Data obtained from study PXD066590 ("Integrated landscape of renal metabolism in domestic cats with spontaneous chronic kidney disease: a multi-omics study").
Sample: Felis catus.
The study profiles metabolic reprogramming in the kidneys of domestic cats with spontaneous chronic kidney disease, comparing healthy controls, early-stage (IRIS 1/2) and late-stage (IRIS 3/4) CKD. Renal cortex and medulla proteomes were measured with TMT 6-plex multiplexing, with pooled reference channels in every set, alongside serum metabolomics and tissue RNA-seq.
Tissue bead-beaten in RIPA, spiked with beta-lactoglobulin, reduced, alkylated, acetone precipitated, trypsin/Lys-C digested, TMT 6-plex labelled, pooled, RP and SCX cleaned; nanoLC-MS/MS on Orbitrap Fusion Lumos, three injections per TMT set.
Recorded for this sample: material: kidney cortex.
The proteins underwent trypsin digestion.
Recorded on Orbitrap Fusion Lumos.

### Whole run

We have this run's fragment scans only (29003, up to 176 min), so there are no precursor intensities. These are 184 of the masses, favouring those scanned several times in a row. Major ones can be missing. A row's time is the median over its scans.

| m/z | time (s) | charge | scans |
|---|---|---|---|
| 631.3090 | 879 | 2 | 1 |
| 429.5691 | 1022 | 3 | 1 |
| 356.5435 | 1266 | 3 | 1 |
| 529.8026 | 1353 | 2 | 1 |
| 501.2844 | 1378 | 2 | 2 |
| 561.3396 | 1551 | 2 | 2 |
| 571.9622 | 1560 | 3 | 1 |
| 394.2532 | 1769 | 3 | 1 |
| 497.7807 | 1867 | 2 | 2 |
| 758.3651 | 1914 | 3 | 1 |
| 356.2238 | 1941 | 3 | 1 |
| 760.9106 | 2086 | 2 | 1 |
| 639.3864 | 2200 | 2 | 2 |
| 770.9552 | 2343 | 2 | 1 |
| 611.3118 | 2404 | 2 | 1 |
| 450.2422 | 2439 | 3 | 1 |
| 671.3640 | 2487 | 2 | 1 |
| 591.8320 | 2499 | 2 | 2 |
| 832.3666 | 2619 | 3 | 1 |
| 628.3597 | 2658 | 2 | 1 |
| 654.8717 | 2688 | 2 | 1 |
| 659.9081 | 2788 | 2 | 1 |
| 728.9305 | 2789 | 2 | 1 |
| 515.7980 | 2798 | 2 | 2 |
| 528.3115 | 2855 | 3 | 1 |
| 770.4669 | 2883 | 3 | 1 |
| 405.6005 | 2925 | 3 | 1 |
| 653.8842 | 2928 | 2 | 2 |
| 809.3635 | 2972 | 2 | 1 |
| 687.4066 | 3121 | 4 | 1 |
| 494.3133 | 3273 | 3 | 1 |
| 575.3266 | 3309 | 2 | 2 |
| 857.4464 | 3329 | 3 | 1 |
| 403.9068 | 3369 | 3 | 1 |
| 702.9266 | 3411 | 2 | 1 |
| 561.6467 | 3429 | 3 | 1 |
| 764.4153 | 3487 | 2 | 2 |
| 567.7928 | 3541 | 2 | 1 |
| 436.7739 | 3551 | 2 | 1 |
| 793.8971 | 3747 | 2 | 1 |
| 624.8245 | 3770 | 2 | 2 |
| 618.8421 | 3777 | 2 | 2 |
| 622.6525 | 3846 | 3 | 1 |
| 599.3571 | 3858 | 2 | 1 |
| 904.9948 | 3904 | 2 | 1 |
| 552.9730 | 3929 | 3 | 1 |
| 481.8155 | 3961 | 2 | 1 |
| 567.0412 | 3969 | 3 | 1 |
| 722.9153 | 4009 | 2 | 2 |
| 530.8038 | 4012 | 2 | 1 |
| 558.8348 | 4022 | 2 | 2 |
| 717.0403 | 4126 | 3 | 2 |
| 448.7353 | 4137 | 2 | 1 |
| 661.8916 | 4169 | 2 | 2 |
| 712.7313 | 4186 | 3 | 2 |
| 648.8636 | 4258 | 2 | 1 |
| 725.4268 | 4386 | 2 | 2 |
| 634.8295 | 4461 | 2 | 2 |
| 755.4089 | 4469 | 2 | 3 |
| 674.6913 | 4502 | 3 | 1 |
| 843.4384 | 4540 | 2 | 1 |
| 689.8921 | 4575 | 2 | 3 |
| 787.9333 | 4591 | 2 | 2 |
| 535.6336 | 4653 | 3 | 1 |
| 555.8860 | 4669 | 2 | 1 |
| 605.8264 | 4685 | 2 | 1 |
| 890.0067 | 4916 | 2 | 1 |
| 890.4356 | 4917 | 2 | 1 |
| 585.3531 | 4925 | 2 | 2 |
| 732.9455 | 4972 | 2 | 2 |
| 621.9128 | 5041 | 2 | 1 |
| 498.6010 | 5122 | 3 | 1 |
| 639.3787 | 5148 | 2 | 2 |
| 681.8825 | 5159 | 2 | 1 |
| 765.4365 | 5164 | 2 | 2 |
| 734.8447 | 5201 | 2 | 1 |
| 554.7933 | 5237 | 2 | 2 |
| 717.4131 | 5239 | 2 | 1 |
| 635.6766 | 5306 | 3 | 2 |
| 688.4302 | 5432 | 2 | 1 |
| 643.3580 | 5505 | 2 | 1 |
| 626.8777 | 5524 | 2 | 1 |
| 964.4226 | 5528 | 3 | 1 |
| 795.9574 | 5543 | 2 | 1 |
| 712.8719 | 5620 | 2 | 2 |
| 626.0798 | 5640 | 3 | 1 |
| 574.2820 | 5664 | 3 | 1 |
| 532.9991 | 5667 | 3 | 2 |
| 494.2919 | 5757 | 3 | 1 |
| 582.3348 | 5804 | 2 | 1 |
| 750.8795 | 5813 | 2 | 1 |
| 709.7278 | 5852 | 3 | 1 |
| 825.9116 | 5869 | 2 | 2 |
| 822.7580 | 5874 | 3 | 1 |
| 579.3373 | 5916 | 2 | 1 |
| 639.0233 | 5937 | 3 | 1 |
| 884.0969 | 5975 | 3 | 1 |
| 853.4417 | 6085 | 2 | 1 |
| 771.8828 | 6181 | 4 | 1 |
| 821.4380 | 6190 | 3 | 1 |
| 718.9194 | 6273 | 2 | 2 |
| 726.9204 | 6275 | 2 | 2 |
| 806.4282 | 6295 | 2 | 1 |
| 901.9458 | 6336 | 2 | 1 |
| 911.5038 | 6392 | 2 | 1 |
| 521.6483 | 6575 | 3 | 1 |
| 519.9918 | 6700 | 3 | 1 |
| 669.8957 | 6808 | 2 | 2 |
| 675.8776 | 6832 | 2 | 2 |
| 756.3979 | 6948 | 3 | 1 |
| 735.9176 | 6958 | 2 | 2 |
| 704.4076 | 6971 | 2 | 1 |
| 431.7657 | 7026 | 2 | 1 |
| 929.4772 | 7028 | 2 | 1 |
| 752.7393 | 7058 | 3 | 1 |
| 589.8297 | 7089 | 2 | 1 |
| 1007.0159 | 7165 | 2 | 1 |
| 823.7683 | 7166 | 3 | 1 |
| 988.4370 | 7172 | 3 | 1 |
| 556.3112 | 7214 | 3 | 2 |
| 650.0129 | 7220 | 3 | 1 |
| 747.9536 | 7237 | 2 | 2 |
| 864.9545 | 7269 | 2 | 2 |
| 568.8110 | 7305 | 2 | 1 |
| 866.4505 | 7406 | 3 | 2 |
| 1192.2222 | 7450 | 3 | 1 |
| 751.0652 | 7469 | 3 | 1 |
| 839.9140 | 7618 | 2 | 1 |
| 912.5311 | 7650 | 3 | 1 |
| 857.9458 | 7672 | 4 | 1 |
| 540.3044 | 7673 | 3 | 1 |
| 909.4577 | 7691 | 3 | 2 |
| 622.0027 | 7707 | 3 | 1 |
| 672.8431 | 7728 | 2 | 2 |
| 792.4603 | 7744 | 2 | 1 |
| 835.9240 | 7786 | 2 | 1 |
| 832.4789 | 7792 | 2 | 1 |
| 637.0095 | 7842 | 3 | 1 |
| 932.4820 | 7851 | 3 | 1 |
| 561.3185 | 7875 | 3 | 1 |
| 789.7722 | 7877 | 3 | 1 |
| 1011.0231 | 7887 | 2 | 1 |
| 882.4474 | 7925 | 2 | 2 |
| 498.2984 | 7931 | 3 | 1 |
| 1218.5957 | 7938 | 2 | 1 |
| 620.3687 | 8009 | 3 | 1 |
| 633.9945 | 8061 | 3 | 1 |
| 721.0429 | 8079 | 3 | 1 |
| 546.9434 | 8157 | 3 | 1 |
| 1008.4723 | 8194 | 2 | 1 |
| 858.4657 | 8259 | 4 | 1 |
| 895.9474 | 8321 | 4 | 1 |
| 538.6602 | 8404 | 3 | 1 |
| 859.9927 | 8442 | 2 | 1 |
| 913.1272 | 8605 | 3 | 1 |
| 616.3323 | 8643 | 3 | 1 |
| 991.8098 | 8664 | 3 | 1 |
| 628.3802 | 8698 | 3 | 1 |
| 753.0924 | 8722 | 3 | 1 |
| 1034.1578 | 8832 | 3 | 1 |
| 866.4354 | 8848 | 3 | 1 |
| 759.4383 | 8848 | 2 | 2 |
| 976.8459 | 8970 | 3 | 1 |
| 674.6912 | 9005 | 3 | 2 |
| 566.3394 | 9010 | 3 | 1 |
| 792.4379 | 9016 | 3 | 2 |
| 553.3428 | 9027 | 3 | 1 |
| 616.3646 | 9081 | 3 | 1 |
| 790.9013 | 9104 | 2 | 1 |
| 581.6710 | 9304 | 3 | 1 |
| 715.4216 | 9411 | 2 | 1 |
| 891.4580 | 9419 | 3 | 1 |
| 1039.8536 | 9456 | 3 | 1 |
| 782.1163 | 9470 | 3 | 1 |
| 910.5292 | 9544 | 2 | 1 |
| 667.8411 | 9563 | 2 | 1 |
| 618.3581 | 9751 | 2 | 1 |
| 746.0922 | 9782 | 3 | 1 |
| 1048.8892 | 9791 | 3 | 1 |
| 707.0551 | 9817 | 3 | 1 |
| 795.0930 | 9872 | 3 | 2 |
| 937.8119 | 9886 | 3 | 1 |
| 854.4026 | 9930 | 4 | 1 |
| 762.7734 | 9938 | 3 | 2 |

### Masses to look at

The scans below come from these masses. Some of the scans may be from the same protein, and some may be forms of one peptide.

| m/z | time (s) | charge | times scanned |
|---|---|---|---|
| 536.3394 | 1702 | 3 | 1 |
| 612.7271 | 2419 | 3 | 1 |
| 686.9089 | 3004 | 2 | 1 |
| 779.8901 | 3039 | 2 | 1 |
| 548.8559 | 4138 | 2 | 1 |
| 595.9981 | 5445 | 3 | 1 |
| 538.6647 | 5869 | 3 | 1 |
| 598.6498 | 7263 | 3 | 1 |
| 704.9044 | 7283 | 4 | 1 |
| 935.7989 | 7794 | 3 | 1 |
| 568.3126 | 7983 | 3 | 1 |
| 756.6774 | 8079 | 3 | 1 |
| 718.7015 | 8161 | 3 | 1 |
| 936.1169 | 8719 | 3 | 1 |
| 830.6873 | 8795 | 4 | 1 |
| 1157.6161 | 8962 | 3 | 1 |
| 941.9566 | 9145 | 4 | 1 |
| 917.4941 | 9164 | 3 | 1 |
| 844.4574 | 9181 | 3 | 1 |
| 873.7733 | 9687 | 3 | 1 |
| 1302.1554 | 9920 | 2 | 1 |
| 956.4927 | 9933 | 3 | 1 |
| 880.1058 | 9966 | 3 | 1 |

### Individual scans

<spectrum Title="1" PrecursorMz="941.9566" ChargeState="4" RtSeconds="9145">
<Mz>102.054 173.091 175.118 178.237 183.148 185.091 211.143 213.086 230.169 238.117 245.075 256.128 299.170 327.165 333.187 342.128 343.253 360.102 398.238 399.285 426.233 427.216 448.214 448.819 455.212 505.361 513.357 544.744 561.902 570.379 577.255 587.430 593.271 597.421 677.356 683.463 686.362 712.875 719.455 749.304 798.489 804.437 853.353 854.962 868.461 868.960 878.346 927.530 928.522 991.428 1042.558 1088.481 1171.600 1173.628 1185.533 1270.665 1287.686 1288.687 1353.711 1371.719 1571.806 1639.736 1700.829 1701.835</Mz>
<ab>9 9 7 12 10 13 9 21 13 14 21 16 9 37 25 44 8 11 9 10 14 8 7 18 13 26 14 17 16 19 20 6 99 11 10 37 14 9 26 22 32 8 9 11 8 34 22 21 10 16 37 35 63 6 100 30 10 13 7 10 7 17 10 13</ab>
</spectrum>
Peptide matches:
1) [TMT6plex]-LGLGIDEDEVTAEEPSAAVPDEIPPLEGDEDASR (0.99)
From: Histidine kinase/HSP90-like ATPase domain-containing protein (HSP90AB1, A0ABI7XV76)
Peak assignments:
102.05,imm(E)
173.09,internal TA
175.12,y1+
183.15,internal IP-CO
185.09,internal PS
211.14,internal IP
213.09,internal PD
230.17,cleaved tag
238.12,internal PSA-H2O
245.08,internal DE
256.13,internal PSA
327.17,internal PSAA
333.19,y3+
342.13,internal PDE
343.25,b1+
360.10,internal DED
426.23,internal PSAAV
448.21,y4+
455.21,internal PDEI
513.36,b3+
544.74,y10++
570.38,b4+
577.26,y5+
593.27,y11++
683.46,b5+
749.30,y7+
798.49,b6+
878.35,y8+
927.53,b7+
991.43,y9+
1042.56,b8+
1088.48,y10+
1171.60,b9+
1185.53,y11+
1270.67,b10+
1353.71,b11-H2O+
1371.72,b11+
1571.81,b13+
1639.74,y15+
1700.83,b14+
1701.84,b14+ isotope

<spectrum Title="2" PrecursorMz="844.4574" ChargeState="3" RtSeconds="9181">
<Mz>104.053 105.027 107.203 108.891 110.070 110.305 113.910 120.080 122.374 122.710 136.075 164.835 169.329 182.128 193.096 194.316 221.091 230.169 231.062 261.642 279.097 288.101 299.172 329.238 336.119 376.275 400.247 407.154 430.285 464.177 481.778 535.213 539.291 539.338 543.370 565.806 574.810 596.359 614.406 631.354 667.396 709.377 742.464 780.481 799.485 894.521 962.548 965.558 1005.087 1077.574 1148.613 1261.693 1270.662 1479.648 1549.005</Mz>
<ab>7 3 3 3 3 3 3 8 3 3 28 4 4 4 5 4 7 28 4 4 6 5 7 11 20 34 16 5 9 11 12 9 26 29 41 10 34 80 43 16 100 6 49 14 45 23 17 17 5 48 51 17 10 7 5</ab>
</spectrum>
Peptide matches:
1) [TMT6plex]-VTIAQGYDALSSMANIAGYK[TMT6plex] (0.99)
From: proton-translocating NAD(P)(+) transhydrogenase (NNT, A0ABI7ZK95)
Peak assignments:
104.05,imm(M)
136.08,imm(Y)
193.10,internal GY-CO
221.09,internal GY
230.17,cleaved tag
279.10,internal YD
299.17,internal ANI
329.24,b1+
336.12,internal GYD
376.28,y1+
407.15,internal GYDA
430.29,b2+
464.18,internal QGYD
539.34,y2+
543.37,b3+
596.36,y3+
614.41,b4+
667.40,y4+
742.46,b5+
780.48,y5+
799.49,b6+
894.52,y6+
962.55,b7+
965.56,y7+
1077.57,b8+
1148.61,b9+
1261.69,b10+
1270.66,y10+

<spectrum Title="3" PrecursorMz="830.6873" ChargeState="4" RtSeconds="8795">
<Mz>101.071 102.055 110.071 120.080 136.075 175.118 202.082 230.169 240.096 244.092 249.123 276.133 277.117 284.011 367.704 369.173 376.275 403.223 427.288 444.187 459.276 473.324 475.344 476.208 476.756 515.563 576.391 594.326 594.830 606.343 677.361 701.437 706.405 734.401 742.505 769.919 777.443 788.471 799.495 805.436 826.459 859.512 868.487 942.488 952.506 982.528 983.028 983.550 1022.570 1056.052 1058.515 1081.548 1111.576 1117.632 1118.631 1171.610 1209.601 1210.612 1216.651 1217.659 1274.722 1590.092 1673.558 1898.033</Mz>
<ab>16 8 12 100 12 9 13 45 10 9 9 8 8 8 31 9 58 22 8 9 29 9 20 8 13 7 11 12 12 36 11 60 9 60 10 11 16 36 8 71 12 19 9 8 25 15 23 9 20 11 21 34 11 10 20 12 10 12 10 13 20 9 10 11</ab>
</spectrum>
Peptide matches:
1) [TMT6plex]-AGTFQAFEQFGQQLLAHGHYASPEVK[TMT6plex] (0.99)
From: Spectrin alpha, non-erythrocytic 1 (SPTAN1, A0ABI8AFX9)
Peak assignments:
101.07,imm(Q)
102.06,imm(E)
110.07,imm(H)
120.08,imm(F)
136.08,imm(Y)
230.17,cleaved tag
249.12,internal TF
276.13,internal FQ
277.12,internal FE
376.28,y1+
459.28,b3+
475.34,y2+
606.34,b4+
677.36,y10++
701.44,y4+
706.41,a5+
734.40,b5+
777.44,a6+
788.47,y5+
805.44,b6+
859.51,y6+
952.51,b7+
982.53,y16++
983.03,y16++ isotope
1022.57,y7+
1081.55,b8+
1111.58,y18-NH3++
1209.60,b9+
1210.61,b9+ isotope
1216.65,y9+
1217.66,y9+ isotope

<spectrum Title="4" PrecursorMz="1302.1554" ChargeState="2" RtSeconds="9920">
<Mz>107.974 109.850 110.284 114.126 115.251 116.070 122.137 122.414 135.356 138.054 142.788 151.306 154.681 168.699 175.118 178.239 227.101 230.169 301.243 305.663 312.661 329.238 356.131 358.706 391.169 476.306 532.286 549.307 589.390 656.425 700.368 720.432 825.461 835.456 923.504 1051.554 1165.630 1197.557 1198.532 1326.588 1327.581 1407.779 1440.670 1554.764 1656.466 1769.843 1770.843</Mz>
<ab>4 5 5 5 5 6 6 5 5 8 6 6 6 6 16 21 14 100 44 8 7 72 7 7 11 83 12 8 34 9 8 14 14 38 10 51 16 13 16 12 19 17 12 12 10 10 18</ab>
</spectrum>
Peptide matches:
1) [TMT6plex]-VFIMDSC[Carbamidomethyl]DELIPEYLNFIR (0.99)
From: Histidine kinase/HSP90-like ATPase domain-containing protein (HSP90AB1, A0ABI7XV76)
Peak assignments:
175.12,y1+
227.10,internal PE
230.17,cleaved tag
301.24,a1+
329.24,b1+
476.31,b2+
532.29,y4-NH3+
549.31,y4+
589.39,b3+
720.43,b4+
825.46,y6+
835.46,b5+
1051.55,y8+
1326.59,b9+
1327.58,b9+ isotope

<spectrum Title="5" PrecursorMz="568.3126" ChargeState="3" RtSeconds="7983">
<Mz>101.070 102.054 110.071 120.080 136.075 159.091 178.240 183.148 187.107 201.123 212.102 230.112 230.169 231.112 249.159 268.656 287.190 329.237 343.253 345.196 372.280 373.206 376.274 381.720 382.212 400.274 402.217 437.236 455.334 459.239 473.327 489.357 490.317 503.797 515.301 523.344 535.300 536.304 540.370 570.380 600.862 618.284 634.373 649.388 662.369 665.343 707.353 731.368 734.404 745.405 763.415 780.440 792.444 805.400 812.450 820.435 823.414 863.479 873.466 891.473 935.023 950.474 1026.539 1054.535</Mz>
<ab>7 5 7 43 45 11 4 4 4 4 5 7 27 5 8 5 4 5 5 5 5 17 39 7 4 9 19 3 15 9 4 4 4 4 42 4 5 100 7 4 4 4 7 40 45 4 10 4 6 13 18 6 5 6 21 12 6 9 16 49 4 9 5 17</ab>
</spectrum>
Peptide matches:
1) [TMT6plex]-GDIFTQYIC[Carbamidomethyl]K[TMT6plex] (0.99)
From: Milk fat globule EGF and factor V/VIII domain containing (MFGE8, A0ABI7YUF9)
Peak assignments:
101.07,imm(Q)
120.08,imm(F)
136.08,imm(Y)
212.10,internal TQ-H2O
230.11,internal TQ
230.17,cleaved tag
268.66,y2++
287.19,b1+
376.27,y1+
402.22,b2+
515.30,b3+
536.30,y2+
634.37,a4+
649.39,y3+
662.37,b4+
745.41,b5-H2O+
763.42,b5+
812.45,y4+
863.48,a6+
873.47,b6-H2O+
891.47,b6+
1026.54,a7+
1054.54,b7+

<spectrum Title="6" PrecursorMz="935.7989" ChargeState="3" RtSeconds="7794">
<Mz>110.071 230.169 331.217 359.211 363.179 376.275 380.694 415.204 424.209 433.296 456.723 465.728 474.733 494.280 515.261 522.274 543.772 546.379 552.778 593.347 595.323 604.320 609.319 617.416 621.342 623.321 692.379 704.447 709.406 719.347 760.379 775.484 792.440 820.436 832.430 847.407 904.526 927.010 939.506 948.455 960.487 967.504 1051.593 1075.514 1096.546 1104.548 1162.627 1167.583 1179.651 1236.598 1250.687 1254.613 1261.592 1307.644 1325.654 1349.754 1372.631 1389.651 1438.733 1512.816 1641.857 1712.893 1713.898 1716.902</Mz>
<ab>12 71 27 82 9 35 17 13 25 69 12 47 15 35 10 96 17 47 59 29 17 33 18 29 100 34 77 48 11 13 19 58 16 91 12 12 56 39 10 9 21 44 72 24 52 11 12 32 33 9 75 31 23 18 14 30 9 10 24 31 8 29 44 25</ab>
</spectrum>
Peptide matches:
1) [TMT6plex]-YTEHSTVGLAQQWDQLDQLGMR (0.98)
From: Spectrin alpha, non-erythrocytic 1 (SPTAN1, A0ABI8AFX9)
Peak assignments:
110.07,imm(H)
230.17,cleaved tag
363.18,y3+
380.69,b4++
415.20,b5-H2O++
424.21,b5++
465.73,b6-H2O++
474.73,b6++
494.28,b2+
515.26,b7-H2O++
543.77,b8-H2O++
552.78,b8++
595.32,a3+
604.32,y5+
609.32,b9++
623.32,b3+
719.35,y6+
760.38,b4+
832.43,y7+
847.41,b5+
948.46,b6+
960.49,y8+
1075.51,y9+
1104.55,b8+
1261.59,y10+
1372.63,y11-NH3+
1389.65,y11+

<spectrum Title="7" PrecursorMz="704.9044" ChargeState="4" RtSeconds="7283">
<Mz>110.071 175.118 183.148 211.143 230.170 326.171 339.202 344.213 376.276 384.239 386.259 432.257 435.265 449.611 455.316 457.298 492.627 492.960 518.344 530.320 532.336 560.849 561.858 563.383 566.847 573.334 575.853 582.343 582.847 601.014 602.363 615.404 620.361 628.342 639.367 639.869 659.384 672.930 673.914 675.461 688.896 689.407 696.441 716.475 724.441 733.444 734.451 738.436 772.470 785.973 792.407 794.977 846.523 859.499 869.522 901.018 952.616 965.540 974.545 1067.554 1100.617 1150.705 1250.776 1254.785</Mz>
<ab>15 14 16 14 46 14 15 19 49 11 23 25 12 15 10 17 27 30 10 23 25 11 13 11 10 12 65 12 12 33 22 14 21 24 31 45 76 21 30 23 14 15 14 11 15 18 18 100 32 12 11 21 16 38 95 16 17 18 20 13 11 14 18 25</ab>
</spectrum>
Peptide matches:
1) [TMT6plex]-K[TMT6plex]EPLHSPVELETEPLGAVLSGR (0.99)
From: Cadherin domain-containing protein (CDHR2, A0ABI7ZII5)
Peak assignments:
110.07,imm(H)
175.12,y1+
183.15,internal PL-CO
211.14,internal PL
230.17,cleaved tag
326.17,internal PVE
339.20,internal PLGA
384.24,b6+++
432.26,y4+
435.27,y9++
449.61,b8+++
492.63,b9+++
492.96,b9+++ isotope
530.32,b10+++
532.34,b5++
566.85,b6-H2O++
573.33,b11+++
575.85,b6++
602.36,y6+
659.38,y7+
673.91,b8++
716.48,b2+
738.44,b9++
772.47,y8+
785.97,b10-H2O++
794.98,b10++
859.50,b11++
869.52,y9+
901.02,b12-H2O++
965.54,b13-H2O++
974.55,b13++
1150.71,b6+

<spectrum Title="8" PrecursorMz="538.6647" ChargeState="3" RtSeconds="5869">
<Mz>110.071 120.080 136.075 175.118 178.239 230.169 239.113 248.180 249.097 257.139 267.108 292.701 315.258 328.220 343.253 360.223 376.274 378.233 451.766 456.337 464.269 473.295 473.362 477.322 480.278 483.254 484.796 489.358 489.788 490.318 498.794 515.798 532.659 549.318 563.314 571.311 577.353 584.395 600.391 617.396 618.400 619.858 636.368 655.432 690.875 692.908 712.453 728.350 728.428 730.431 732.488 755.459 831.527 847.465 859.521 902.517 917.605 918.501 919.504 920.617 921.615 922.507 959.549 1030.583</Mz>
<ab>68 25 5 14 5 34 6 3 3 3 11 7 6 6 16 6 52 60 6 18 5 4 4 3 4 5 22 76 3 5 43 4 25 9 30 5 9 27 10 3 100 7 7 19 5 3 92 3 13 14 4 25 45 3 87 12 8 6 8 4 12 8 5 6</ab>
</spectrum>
Peptide matches:
1) [TMT6plex]-LLQAGFHELK[TMT6plex] (0.99)
From: Aspartyl aminopeptidase (DNPEP, A0ABI7XXC0)
Peak assignments:
110.07,imm(H)
120.08,imm(F)
230.17,cleaved tag
239.11,internal HE-CO
249.10,internal HE-H2O
267.11,internal HE
315.26,a1+
343.25,b1+
376.27,y1+
378.23,y4++
451.77,y5++
456.34,b2+
480.28,y6++
489.36,y2+
489.79,b7-H2O++
498.79,b7++
515.80,y7++
532.66,precursor-H2O+++
563.31,b8++
571.31,y8-NH3++
584.40,b3+
600.39,y3-H2O+
618.40,y3+
619.86,b9++
636.37,y9++
655.43,b4+
712.45,b5+
755.46,y4+
831.53,a6+
859.52,b6+
959.55,y6+
1030.58,y7+

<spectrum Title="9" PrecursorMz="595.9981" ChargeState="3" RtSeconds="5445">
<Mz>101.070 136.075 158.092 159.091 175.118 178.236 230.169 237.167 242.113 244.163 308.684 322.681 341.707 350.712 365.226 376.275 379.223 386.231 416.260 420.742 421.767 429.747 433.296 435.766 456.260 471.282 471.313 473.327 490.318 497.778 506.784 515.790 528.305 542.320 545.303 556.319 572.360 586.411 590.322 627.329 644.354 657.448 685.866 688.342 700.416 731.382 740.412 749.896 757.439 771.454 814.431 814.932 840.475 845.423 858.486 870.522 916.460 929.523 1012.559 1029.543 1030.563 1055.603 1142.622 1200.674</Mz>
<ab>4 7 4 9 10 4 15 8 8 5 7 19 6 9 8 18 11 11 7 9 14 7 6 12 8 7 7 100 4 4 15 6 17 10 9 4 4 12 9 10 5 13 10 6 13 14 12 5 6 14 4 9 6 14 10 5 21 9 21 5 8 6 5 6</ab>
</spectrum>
Peptide matches:
1) [TMT6plex]-REELIANWEQIR (0.99)
From: Spectrin alpha, non-erythrocytic 1 (SPTAN1, A0ABI8AFX9)
Peak assignments:
101.07,imm(Q)
158.09,y1-NH3+
159.09,imm(W)
175.12,y1+
230.17,cleaved tag
322.68,b3++
379.22,b4++
416.26,y3+
435.77,b5++
471.28,b6++
528.31,b7++
545.30,y4+
590.32,precursor-NH3+++
627.33,b3-NH3+
644.35,b3+
685.87,b9++
731.38,y5+
740.41,b4-NH3+
749.90,b10++
757.44,b4+
845.42,y6+
870.52,b5+
916.46,y7+
1029.54,y8+
1055.60,b7+
1142.62,y9+
Probable co-eluting peptide: [TMT6plex]-LQTQASATVAIPK[TMT6plex], charge 3, m/z 596.03; its peaks: y1+ 376.28, b2+ 471.31, y2+ 473.33, b3+ 572.36, y3+ 586.41, y4+ 657.45, b4+ 700.42, b5+ 771.45, b6+ 858.49, b7+ 929.52, b8+ 1030.56, b10+ 1200.67

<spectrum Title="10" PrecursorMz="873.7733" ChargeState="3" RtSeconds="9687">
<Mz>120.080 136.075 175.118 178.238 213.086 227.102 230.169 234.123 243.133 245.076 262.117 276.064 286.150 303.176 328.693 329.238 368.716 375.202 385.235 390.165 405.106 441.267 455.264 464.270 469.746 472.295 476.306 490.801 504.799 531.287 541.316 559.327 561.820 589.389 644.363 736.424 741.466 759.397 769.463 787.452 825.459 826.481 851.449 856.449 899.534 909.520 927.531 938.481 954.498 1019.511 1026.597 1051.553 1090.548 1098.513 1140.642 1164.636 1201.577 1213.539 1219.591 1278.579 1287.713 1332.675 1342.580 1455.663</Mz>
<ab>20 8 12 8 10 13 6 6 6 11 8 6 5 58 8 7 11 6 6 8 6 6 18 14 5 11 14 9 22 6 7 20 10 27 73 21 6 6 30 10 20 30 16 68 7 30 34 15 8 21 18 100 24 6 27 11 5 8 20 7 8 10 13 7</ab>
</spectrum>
Relative to scan 4, the neutral mass is about 16.00 Da heavier. The peaks in common include that scan's b1+, b2+, b3+, y1+, y6+ and y8+. Moved by the same mass: scan 4's b4+ to 736.42, b5+ to 851.45, b9+ to 1342.58.
Peptide matches:
1) [TMT6plex]-VFIM[Oxidation]DSC[Carbamidomethyl]DELIPEYLNFIR (0.99)
From: Histidine kinase/HSP90-like ATPase domain-containing protein (HSP90AB1, A0ABI7XV76)
Peak assignments:
120.08,imm(F)
136.08,imm(Y)
175.12,y1+
230.17,cleaved tag
329.24,b1+
375.20,internal LNF
390.17,internal PEY
405.11,internal C[Carbamidomethyl]DE
476.31,b2+
589.39,b3+
736.42,b4+
787.45,b5-CH4SO+
825.46,y6+
851.45,b5+
938.48,b6+
954.50,y7+
1051.55,y8+
1098.51,b7+
1164.64,y9+
1213.54,b8+
1278.58,b9-CH4SO+
1342.58,b9+
1455.66,b10+

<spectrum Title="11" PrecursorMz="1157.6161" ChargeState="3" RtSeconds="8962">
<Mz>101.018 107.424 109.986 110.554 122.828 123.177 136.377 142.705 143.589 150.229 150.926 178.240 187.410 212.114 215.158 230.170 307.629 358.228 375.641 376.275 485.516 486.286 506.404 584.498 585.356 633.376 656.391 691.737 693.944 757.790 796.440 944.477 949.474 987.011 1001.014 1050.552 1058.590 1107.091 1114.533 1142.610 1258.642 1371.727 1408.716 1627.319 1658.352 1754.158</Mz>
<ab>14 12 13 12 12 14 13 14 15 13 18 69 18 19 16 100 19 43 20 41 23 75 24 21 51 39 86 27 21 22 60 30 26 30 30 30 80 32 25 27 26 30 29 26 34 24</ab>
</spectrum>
Peptide matches:
1) [TMT6plex]-QQVAPMDDETGK[TMT6plex]ELVLALYDYQEK[TMT6plex] (0.99)
From: Spectrin alpha, non-erythrocytic 1 (SPTAN1, A0ABI8AFX9)
Peak assignments:
230.17,cleaved tag
358.23,b1+
376.28,y1+
486.29,b2+
585.36,b3+
633.38,y3+
656.39,b4+
796.44,y4+
944.48,b13++
1001.01,b14++
1050.55,b15++
1107.09,b16++
1114.53,b8+
1142.61,b17++
1258.64,y8+
1371.73,y9+

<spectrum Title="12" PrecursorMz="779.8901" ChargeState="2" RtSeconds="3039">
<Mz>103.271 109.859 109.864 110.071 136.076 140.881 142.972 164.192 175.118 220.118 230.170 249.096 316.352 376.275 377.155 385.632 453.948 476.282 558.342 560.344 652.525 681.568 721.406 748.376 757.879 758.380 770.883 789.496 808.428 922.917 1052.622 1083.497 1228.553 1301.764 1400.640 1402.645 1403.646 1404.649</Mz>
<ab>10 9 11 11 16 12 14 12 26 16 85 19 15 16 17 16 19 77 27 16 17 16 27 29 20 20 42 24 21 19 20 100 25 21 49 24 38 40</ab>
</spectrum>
Peptide matches:
1) [TMT6plex]-TGGLYSC[Carbamidomethyl]DITSR (0.99)
From: Integrin subunit alpha 6 (ITGA6, A0ABI7ZUC6)
Peak assignments:
136.08,imm(Y)
175.12,y1+
230.17,cleaved tag
476.28,y4+
558.34,b4+
721.41,b5+
770.88,precursor-H2O++
1083.50,b8+
1228.55,y11+

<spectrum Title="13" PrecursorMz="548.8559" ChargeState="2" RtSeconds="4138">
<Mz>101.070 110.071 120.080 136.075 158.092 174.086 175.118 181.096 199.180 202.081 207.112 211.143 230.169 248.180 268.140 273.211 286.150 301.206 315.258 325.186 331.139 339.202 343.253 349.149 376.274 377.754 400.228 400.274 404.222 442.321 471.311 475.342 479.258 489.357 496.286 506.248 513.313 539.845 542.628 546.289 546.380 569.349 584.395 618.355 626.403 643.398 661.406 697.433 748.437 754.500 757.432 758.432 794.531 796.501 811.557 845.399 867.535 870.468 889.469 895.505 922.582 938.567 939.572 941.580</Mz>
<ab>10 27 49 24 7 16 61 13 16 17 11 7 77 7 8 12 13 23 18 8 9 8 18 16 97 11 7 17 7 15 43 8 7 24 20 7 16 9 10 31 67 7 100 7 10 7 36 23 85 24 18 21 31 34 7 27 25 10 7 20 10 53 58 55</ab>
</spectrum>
Peptide matches:
1) [TMT6plex]-AVALPLQR (0.99)
From: Integrin subunit alpha 6 (ITGA6, A0ABI7ZUC6)
Peak assignments:
101.07,imm(Q)
158.09,y1-NH3+
175.12,y1+
230.17,cleaved tag
273.21,a1+
286.15,y2-NH3+
301.21,b1+
339.20,internal PLQ
400.27,b2+
471.31,b3+
496.29,y4-NH3+
513.31,y4+
539.85,precursor-H2O++
584.40,b4+
697.43,y6+
794.53,b6+
796.50,y7+
922.58,b7+

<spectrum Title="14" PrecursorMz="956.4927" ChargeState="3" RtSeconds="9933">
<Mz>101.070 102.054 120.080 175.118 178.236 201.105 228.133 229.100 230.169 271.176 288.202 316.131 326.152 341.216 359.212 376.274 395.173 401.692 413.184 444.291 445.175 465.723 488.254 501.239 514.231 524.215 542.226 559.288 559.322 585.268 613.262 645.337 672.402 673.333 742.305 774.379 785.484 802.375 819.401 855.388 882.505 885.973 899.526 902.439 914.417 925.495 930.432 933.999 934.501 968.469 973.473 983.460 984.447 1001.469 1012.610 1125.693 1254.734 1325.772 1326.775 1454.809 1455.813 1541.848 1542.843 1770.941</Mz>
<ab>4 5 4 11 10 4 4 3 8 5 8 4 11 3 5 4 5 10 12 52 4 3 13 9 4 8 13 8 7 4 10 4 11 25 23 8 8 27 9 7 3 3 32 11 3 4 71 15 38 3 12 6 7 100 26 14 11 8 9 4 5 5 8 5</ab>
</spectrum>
Peptide matches:
1) [TMT6plex]-EEANEQAPPMSEAELINLIDGVLR (0.99)
From: Multiple coagulation factor deficiency 2, ER cargo receptor complex subunit (A0ABI7X503)
Peak assignments:
101.07,imm(Q)
102.05,imm(E)
175.12,y1+
201.11,internal PM-CO
228.13,internal IN
229.10,internal PM
230.17,cleaved tag
271.18,y2-NH3+
288.20,y2+
316.13,internal PMS
326.15,internal PPM
341.22,internal LIN
359.21,b1+
413.18,internal PPMS
444.29,y4+
445.18,internal PMSE
488.25,b2+
542.23,internal PPMSE
559.29,b3+
559.32,y5+
613.26,internal PPMSEA
645.34,a4+
672.40,y6+
673.33,b4+
774.38,a5+
785.48,y7+
802.38,b5+
882.51,y8-NH3+
899.53,y8+
902.44,a6+
930.43,b6+
934.00,y17++
973.47,a7+
983.46,b7-H2O+
984.45,b7-NH3+
1001.47,b7+
1012.61,y9+
1125.69,y10+
1254.73,y11+
1325.77,y12+
1326.78,y12+ isotope
1454.81,y13+
1455.81,y13+ isotope
1541.85,y14+
1542.84,y14+ isotope

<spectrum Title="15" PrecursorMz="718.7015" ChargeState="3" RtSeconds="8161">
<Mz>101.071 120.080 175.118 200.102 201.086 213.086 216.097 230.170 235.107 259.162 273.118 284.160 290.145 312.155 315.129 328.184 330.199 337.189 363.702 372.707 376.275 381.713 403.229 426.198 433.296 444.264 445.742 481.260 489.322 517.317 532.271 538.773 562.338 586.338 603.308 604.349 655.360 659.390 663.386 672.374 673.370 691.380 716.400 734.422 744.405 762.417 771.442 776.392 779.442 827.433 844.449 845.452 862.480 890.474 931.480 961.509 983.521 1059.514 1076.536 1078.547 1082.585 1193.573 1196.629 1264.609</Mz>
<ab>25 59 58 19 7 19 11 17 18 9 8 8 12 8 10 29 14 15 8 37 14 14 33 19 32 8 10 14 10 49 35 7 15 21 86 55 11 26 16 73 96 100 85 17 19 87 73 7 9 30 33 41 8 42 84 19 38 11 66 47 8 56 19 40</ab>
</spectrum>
Peptide matches:
1) [TMT6plex]-SSLSSAQADFSQLAELDR (0.99)
From: Spectrin alpha, non-erythrocytic 1 (SPTAN1, A0ABI8AFX9)
Peak assignments:
101.07,imm(Q)
120.08,imm(F)
175.12,y1+
200.10,internal AQ
201.09,internal AE
216.10,internal SQ
230.17,cleaved tag
235.11,internal FS
273.12,y2-NH3+
290.15,y2+
315.13,internal QAD
403.23,y3+
489.32,a3+
517.32,b3+
532.27,y4+
586.34,b4-H2O+
603.31,y5+
604.35,b4+
663.39,a5+
673.37,b5-H2O+
691.38,b5+
734.42,a6+
744.41,b6-H2O+
762.42,b6+
844.45,y7+
862.48,a7+
890.47,b7+
931.48,y8+
961.51,b8+
1059.51,b9-NH3+
1076.54,b9+
1078.55,y9+
1193.57,y10+
1264.61,y11+

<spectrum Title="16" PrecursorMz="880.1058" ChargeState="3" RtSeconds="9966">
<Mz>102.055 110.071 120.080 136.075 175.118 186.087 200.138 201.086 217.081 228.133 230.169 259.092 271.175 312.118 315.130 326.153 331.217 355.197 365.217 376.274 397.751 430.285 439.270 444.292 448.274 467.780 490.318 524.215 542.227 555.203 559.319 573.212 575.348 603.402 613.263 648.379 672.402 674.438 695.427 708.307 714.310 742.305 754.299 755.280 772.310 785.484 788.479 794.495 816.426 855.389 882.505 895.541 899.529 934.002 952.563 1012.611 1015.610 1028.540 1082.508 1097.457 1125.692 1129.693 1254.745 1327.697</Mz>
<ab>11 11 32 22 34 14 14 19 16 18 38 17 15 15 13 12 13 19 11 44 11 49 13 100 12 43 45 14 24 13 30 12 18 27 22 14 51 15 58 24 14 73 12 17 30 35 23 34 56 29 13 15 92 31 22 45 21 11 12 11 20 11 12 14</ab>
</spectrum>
Compared with scan 14, this peptide measures about 229.16 Da lighter. Shared peaks include that scan's y5+, y6+, y7+, y8+, y9+, y10+, y11+ and y17++. Shifted by that mass: that scan's b2+ to 259.09, b5+ to 573.21, b7+ to 772.31.
Peptide matches:
1) EEANEQAPPMSEAELINLIDGVLR (0.99)
From: Multiple coagulation factor deficiency 2, ER cargo receptor complex subunit (A0ABI7X503)
Peak assignments:
102.06,a1+
175.12,y1+
259.09,b2+
271.18,y2-NH3+
312.12,b3-H2O+
315.13,internal EAN
326.15,internal PPM
444.29,y4+
542.23,internal PPMSE
555.20,b5-H2O+
559.32,y5+
573.21,b5+
613.26,internal PPMSEA
672.40,y6+
754.30,b7-H2O+
755.28,b7-NH3+
772.31,b7+
785.48,y7+
882.51,y8-NH3+
899.53,y8+
934.00,y17++
1012.61,y9+
1097.46,b10+
1125.69,y10+
1254.75,y11+

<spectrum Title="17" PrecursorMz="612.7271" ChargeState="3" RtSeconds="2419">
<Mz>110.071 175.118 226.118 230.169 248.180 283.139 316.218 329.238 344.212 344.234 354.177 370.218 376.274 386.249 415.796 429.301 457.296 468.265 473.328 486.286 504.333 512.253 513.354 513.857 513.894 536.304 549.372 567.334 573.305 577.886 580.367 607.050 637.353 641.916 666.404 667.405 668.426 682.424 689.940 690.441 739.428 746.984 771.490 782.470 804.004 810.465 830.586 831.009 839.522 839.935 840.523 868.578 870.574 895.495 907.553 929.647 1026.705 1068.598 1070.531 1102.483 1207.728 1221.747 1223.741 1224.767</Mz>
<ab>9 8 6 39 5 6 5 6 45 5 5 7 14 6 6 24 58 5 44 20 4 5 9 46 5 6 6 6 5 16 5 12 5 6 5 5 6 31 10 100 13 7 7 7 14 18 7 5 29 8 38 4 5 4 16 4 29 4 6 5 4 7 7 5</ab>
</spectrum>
Peptide matches:
1) [TMT6plex]-NIPQGAPVK[TMT6plex]PK[TMT6plex] (0.99)
From: proton-translocating NAD(P)(+) transhydrogenase (NNT, A0ABI7ZK95)
Peak assignments:
226.12,internal PQ
230.17,cleaved tag
283.14,internal PQG
316.22,a1+
344.21,b1+
354.18,internal PQGA
376.27,y1+
415.80,y3++
429.30,a2+
457.30,b2+
473.33,y2+
513.86,y5++
549.37,y6++
577.89,y7++
607.05,precursor-NH3+++
641.92,y8++
682.42,b9++
690.44,y9++
739.43,b5+
746.98,y10++
782.47,a6+
810.47,b6+
830.59,y3+
929.65,y4+
1026.71,y5+

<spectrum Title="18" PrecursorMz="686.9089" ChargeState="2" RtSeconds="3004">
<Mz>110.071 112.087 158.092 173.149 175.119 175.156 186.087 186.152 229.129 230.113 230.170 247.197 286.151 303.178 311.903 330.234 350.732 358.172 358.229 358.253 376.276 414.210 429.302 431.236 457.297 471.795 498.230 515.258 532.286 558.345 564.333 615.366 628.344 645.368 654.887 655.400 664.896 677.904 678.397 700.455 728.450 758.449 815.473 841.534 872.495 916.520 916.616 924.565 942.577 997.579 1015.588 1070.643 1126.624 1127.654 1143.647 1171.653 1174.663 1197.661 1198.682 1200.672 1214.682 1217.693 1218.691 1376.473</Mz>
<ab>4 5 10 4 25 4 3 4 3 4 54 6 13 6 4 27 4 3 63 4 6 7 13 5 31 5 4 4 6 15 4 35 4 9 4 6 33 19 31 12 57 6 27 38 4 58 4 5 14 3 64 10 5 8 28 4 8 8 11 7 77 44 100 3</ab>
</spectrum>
Peptide matches:
1) [TMT6plex]-QVTGIITQGAR (0.99)
From: Milk fat globule EGF and factor V/VIII domain containing (MFGE8, A0ABI7YUF9)
Peak assignments:
112.09,imm(R-NH3)
158.09,y1-NH3+
175.12,y1+
186.09,internal QG
229.13,y2-NH3+
230.11,internal TQ
230.17,cleaved tag
286.15,y3-NH3+
303.18,y3+
330.23,a1+
358.17,internal TQGA
358.23,b1+
414.21,y4-NH3+
429.30,a2+
431.24,y4+
457.30,b2+
515.26,y5-NH3+
532.29,y5+
558.35,b3+
615.37,b4+
628.34,y6-NH3+
645.37,y6+
677.90,precursor-H2O++
678.40,precursor-NH3++
700.46,a5+
728.45,b5+
758.45,y7+
815.47,y8+
841.53,b6+
916.52,y9+
924.57,b7-H2O+
942.58,b7+
997.58,y10-H2O+
1015.59,y10+
1070.64,b8+
1127.65,b9+

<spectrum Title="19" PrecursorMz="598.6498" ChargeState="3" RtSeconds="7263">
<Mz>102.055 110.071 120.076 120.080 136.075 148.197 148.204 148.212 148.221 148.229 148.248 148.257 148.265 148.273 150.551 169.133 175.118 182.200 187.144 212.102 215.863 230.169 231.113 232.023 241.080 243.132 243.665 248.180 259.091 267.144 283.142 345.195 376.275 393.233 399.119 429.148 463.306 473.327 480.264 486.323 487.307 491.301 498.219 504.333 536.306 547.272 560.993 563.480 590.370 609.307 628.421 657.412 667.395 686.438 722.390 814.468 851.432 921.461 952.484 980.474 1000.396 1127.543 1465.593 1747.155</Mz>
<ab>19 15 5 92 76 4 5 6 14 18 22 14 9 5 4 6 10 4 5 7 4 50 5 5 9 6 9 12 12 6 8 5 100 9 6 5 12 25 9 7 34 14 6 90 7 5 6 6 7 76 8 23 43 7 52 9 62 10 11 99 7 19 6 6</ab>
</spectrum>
Peptide matches:
1) [TMT6plex]-YSEIEEFYQK[TMT6plex] (0.99)
From: PX domain-containing protein (HS1BP3, A0ABI7X2Y6)
Peak assignments:
102.06,imm(E)
120.08,imm(F)
136.08,imm(Y)
230.17,cleaved tag
241.08,internal EE-H2O
243.13,internal EI
259.09,internal EE
376.28,y1+
393.23,b1+
480.26,b2+
486.32,y2-H2O+
487.31,y2-NH3+
504.33,y2+
609.31,b3+
667.40,y3+
722.39,b4+
814.47,y4+
851.43,b5+
952.48,a6+
980.47,b6+
1127.54,b7+

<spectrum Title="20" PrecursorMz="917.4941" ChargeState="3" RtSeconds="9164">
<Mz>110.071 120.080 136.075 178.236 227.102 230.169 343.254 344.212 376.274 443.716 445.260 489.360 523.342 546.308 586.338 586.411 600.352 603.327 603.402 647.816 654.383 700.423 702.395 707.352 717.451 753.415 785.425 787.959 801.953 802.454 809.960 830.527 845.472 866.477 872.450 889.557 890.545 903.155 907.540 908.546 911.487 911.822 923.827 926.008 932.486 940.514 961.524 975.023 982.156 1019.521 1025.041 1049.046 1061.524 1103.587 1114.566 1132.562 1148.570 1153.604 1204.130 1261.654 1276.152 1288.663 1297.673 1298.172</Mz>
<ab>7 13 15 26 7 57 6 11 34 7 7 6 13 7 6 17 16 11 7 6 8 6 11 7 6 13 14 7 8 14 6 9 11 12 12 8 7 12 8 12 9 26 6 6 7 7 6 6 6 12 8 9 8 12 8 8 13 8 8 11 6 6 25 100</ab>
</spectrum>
Peptide matches:
1) [TMT6plex]-NTTGVTEEALK[TMT6plex]EFSMMFK[TMT6plex] (0.99)
From: Spectrin alpha, non-erythrocytic 1 (SPTAN1, A0ABI8AFX9)
Peak assignments:
120.08,imm(F)
230.17,cleaved tag
344.21,b1+
376.27,y1+
445.26,b2+
523.34,y2+
546.31,b3+
603.33,b4+
654.38,y3+
702.40,b5+
753.42,y8++
785.43,y4+
801.95,b11++
802.45,b11++ isotope
809.96,y9++
845.47,y10++
866.48,b12++
872.45,y5+
911.49,precursor-H2O+++
911.82,precursor-NH3+++
932.49,b7+
975.02,b14-NH3++
1019.52,y6+
1025.04,y13++
1049.05,b15++
1061.52,b8+
1114.57,b16++
1132.56,b9+
1148.57,y7+
1153.60,y16++
1204.13,y17++

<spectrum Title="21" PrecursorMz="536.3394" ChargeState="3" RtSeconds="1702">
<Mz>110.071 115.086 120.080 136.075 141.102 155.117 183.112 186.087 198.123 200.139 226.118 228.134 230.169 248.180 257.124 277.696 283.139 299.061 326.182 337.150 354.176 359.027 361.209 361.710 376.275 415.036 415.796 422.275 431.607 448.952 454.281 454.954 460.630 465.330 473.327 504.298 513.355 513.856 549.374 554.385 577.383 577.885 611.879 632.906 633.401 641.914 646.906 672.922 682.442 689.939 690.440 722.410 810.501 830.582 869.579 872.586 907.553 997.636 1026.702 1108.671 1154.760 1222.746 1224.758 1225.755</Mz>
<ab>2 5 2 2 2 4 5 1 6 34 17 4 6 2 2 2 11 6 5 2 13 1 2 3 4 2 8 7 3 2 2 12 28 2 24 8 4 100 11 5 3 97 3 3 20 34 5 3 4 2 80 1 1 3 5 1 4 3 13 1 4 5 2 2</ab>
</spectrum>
Relative to scan 17, this peptide measures about 229.16 Da lighter. Recurring here: scan 17's y3+, y3++, y5+, y5++, y6++, y7++, y8++ and y9++. Shifted by that mass: that scan's b2+ to 228.13.
Peptide matches:
1) NIPQGAPVK[TMT6plex]PK[TMT6plex] (0.99)
From: proton-translocating NAD(P)(+) transhydrogenase (NNT, A0ABI7ZK95)
Peak assignments:
186.09,internal QG
198.12,internal PQ-CO
200.14,a2+
226.12,internal PQ
228.13,b2+
230.17,cleaved tag
257.12,internal QGA
283.14,internal PQG
354.18,internal PQGA
376.28,y1+
415.80,y3++
460.63,y9+++
465.33,y4++
473.33,y2+
513.86,y5++
549.37,y6++
554.39,internal PVK[TMT6plex]
577.89,y7++
633.40,y8-NH3++
641.91,y8++
690.44,y9++
830.58,y3+
1026.70,y5+
1154.76,y7+

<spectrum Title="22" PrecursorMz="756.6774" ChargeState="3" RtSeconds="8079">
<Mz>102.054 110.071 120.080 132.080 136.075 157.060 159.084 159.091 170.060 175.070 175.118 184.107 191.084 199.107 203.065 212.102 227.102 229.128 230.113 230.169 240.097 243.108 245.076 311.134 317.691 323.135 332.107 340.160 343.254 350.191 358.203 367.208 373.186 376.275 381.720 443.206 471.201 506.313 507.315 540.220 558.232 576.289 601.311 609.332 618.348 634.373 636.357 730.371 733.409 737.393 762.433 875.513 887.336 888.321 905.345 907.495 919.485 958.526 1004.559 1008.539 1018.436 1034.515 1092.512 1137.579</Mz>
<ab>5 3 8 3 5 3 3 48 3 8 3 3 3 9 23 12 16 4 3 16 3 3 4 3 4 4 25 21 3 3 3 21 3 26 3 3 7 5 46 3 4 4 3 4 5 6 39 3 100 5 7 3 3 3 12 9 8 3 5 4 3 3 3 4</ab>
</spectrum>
Peptide matches: no confident match

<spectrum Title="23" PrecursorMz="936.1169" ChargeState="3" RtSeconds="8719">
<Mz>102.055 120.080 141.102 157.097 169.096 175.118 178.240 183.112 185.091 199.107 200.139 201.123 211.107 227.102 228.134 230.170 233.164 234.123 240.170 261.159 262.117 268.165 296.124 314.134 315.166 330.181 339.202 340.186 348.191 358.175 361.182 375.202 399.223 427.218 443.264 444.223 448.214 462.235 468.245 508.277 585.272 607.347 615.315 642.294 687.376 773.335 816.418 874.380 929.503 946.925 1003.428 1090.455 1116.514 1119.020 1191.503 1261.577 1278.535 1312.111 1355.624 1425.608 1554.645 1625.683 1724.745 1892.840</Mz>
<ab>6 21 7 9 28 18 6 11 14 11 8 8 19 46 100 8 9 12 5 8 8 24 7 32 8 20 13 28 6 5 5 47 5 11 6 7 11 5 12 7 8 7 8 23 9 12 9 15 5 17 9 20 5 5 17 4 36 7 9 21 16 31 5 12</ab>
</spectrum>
Peptide matches: no reliable match

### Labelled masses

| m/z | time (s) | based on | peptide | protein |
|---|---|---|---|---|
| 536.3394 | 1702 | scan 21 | NIPQGAPVK[TMT6plex]PK[TMT6plex] | NNT |
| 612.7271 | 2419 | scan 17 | [TMT6plex]-NIPQGAPVK[TMT6plex]PK[TMT6plex] | NNT |
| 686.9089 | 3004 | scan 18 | [TMT6plex]-QVTGIITQGAR | MFGE8 |
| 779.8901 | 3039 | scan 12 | [TMT6plex]-TGGLYSC[Carbamidomethyl]DITSR | ITGA6 |
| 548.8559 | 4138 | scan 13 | [TMT6plex]-AVALPLQR | ITGA6 |
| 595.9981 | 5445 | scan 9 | [TMT6plex]-REELIANWEQIR | SPTAN1 |
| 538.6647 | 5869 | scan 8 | [TMT6plex]-LLQAGFHELK[TMT6plex] | DNPEP |
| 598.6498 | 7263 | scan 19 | [TMT6plex]-YSEIEEFYQK[TMT6plex] | HS1BP3 |
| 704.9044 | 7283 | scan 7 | [TMT6plex]-K[TMT6plex]EPLHSPVELETEPLGAVLSGR | CDHR2 |
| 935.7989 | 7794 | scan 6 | [TMT6plex]-YTEHSTVGLAQQWDQLDQLGMR | SPTAN1 |
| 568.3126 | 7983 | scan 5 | [TMT6plex]-GDIFTQYIC[Carbamidomethyl]K[TMT6plex] | MFGE8 |
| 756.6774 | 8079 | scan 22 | no label | - |
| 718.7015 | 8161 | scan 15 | [TMT6plex]-SSLSSAQADFSQLAELDR | SPTAN1 |
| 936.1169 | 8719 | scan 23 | no label | - |
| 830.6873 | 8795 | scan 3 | [TMT6plex]-AGTFQAFEQFGQQLLAHGHYASPEVK[TMT6plex] | SPTAN1 |
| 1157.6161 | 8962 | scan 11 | [TMT6plex]-QQVAPMDDETGK[TMT6plex]ELVLALYDYQEK[TMT6plex] | SPTAN1 |
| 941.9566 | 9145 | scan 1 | [TMT6plex]-LGLGIDEDEVTAEEPSAAVPDEIPPLEGDEDASR | HSP90AB1 |
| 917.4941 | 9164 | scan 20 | [TMT6plex]-NTTGVTEEALK[TMT6plex]EFSMMFK[TMT6plex] | SPTAN1 |
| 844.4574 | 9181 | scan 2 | [TMT6plex]-VTIAQGYDALSSMANIAGYK[TMT6plex] | NNT |
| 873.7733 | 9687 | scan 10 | [TMT6plex]-VFIM[Oxidation]DSC[Carbamidomethyl]DELIPEYLNFIR | HSP90AB1 |
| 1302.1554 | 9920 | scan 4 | [TMT6plex]-VFIMDSC[Carbamidomethyl]DELIPEYLNFIR | HSP90AB1 |
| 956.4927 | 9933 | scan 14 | [TMT6plex]-EEANEQAPPMSEAELINLIDGVLR | Multiple coagulation factor deficiency 2, ER cargo receptor complex subunit (A0ABI7X503) |
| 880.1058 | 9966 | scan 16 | EEANEQAPPMSEAELINLIDGVLR | Multiple coagulation factor deficiency 2, ER cargo receptor complex subunit (A0ABI7X503) |

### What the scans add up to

- Scans 1, 4 and 10: 2 peptides of Histidine kinase/HSP90-like ATPase domain-containing protein (HSP90AB1, A0ABI7XV76). These scans cover residues 344-362 and 670-703 of its 708 residues.
- Scans 2, 17 and 21: 2 peptides of proton-translocating NAD(P)(+) transhydrogenase (NNT, A0ABI7ZK95). These scans cover residues 185-204 and 445-455 of its 1088 residues.
- Scans 3, 6, 9, 11, 15 and 20: 6 peptides of Spectrin alpha, non-erythrocytic 1 (SPTAN1, A0ABI8AFX9). These scans cover residues 336-347, 958-981, 1392-1417, 2138-2155, 2282-2303 and 2316-2333 of its 2472 residues.
- Scans 5 and 18: 2 peptides of Milk fat globule EGF and factor V/VIII domain containing (MFGE8, A0ABI7YUF9). These scans cover residues 81-90 and 333-343 of its 422 residues.
- Scans 12 and 13: 2 peptides of Integrin subunit alpha 6 (ITGA6, A0ABI7ZUC6). These scans cover residues 69-76 and 80-91 of its 1130 residues.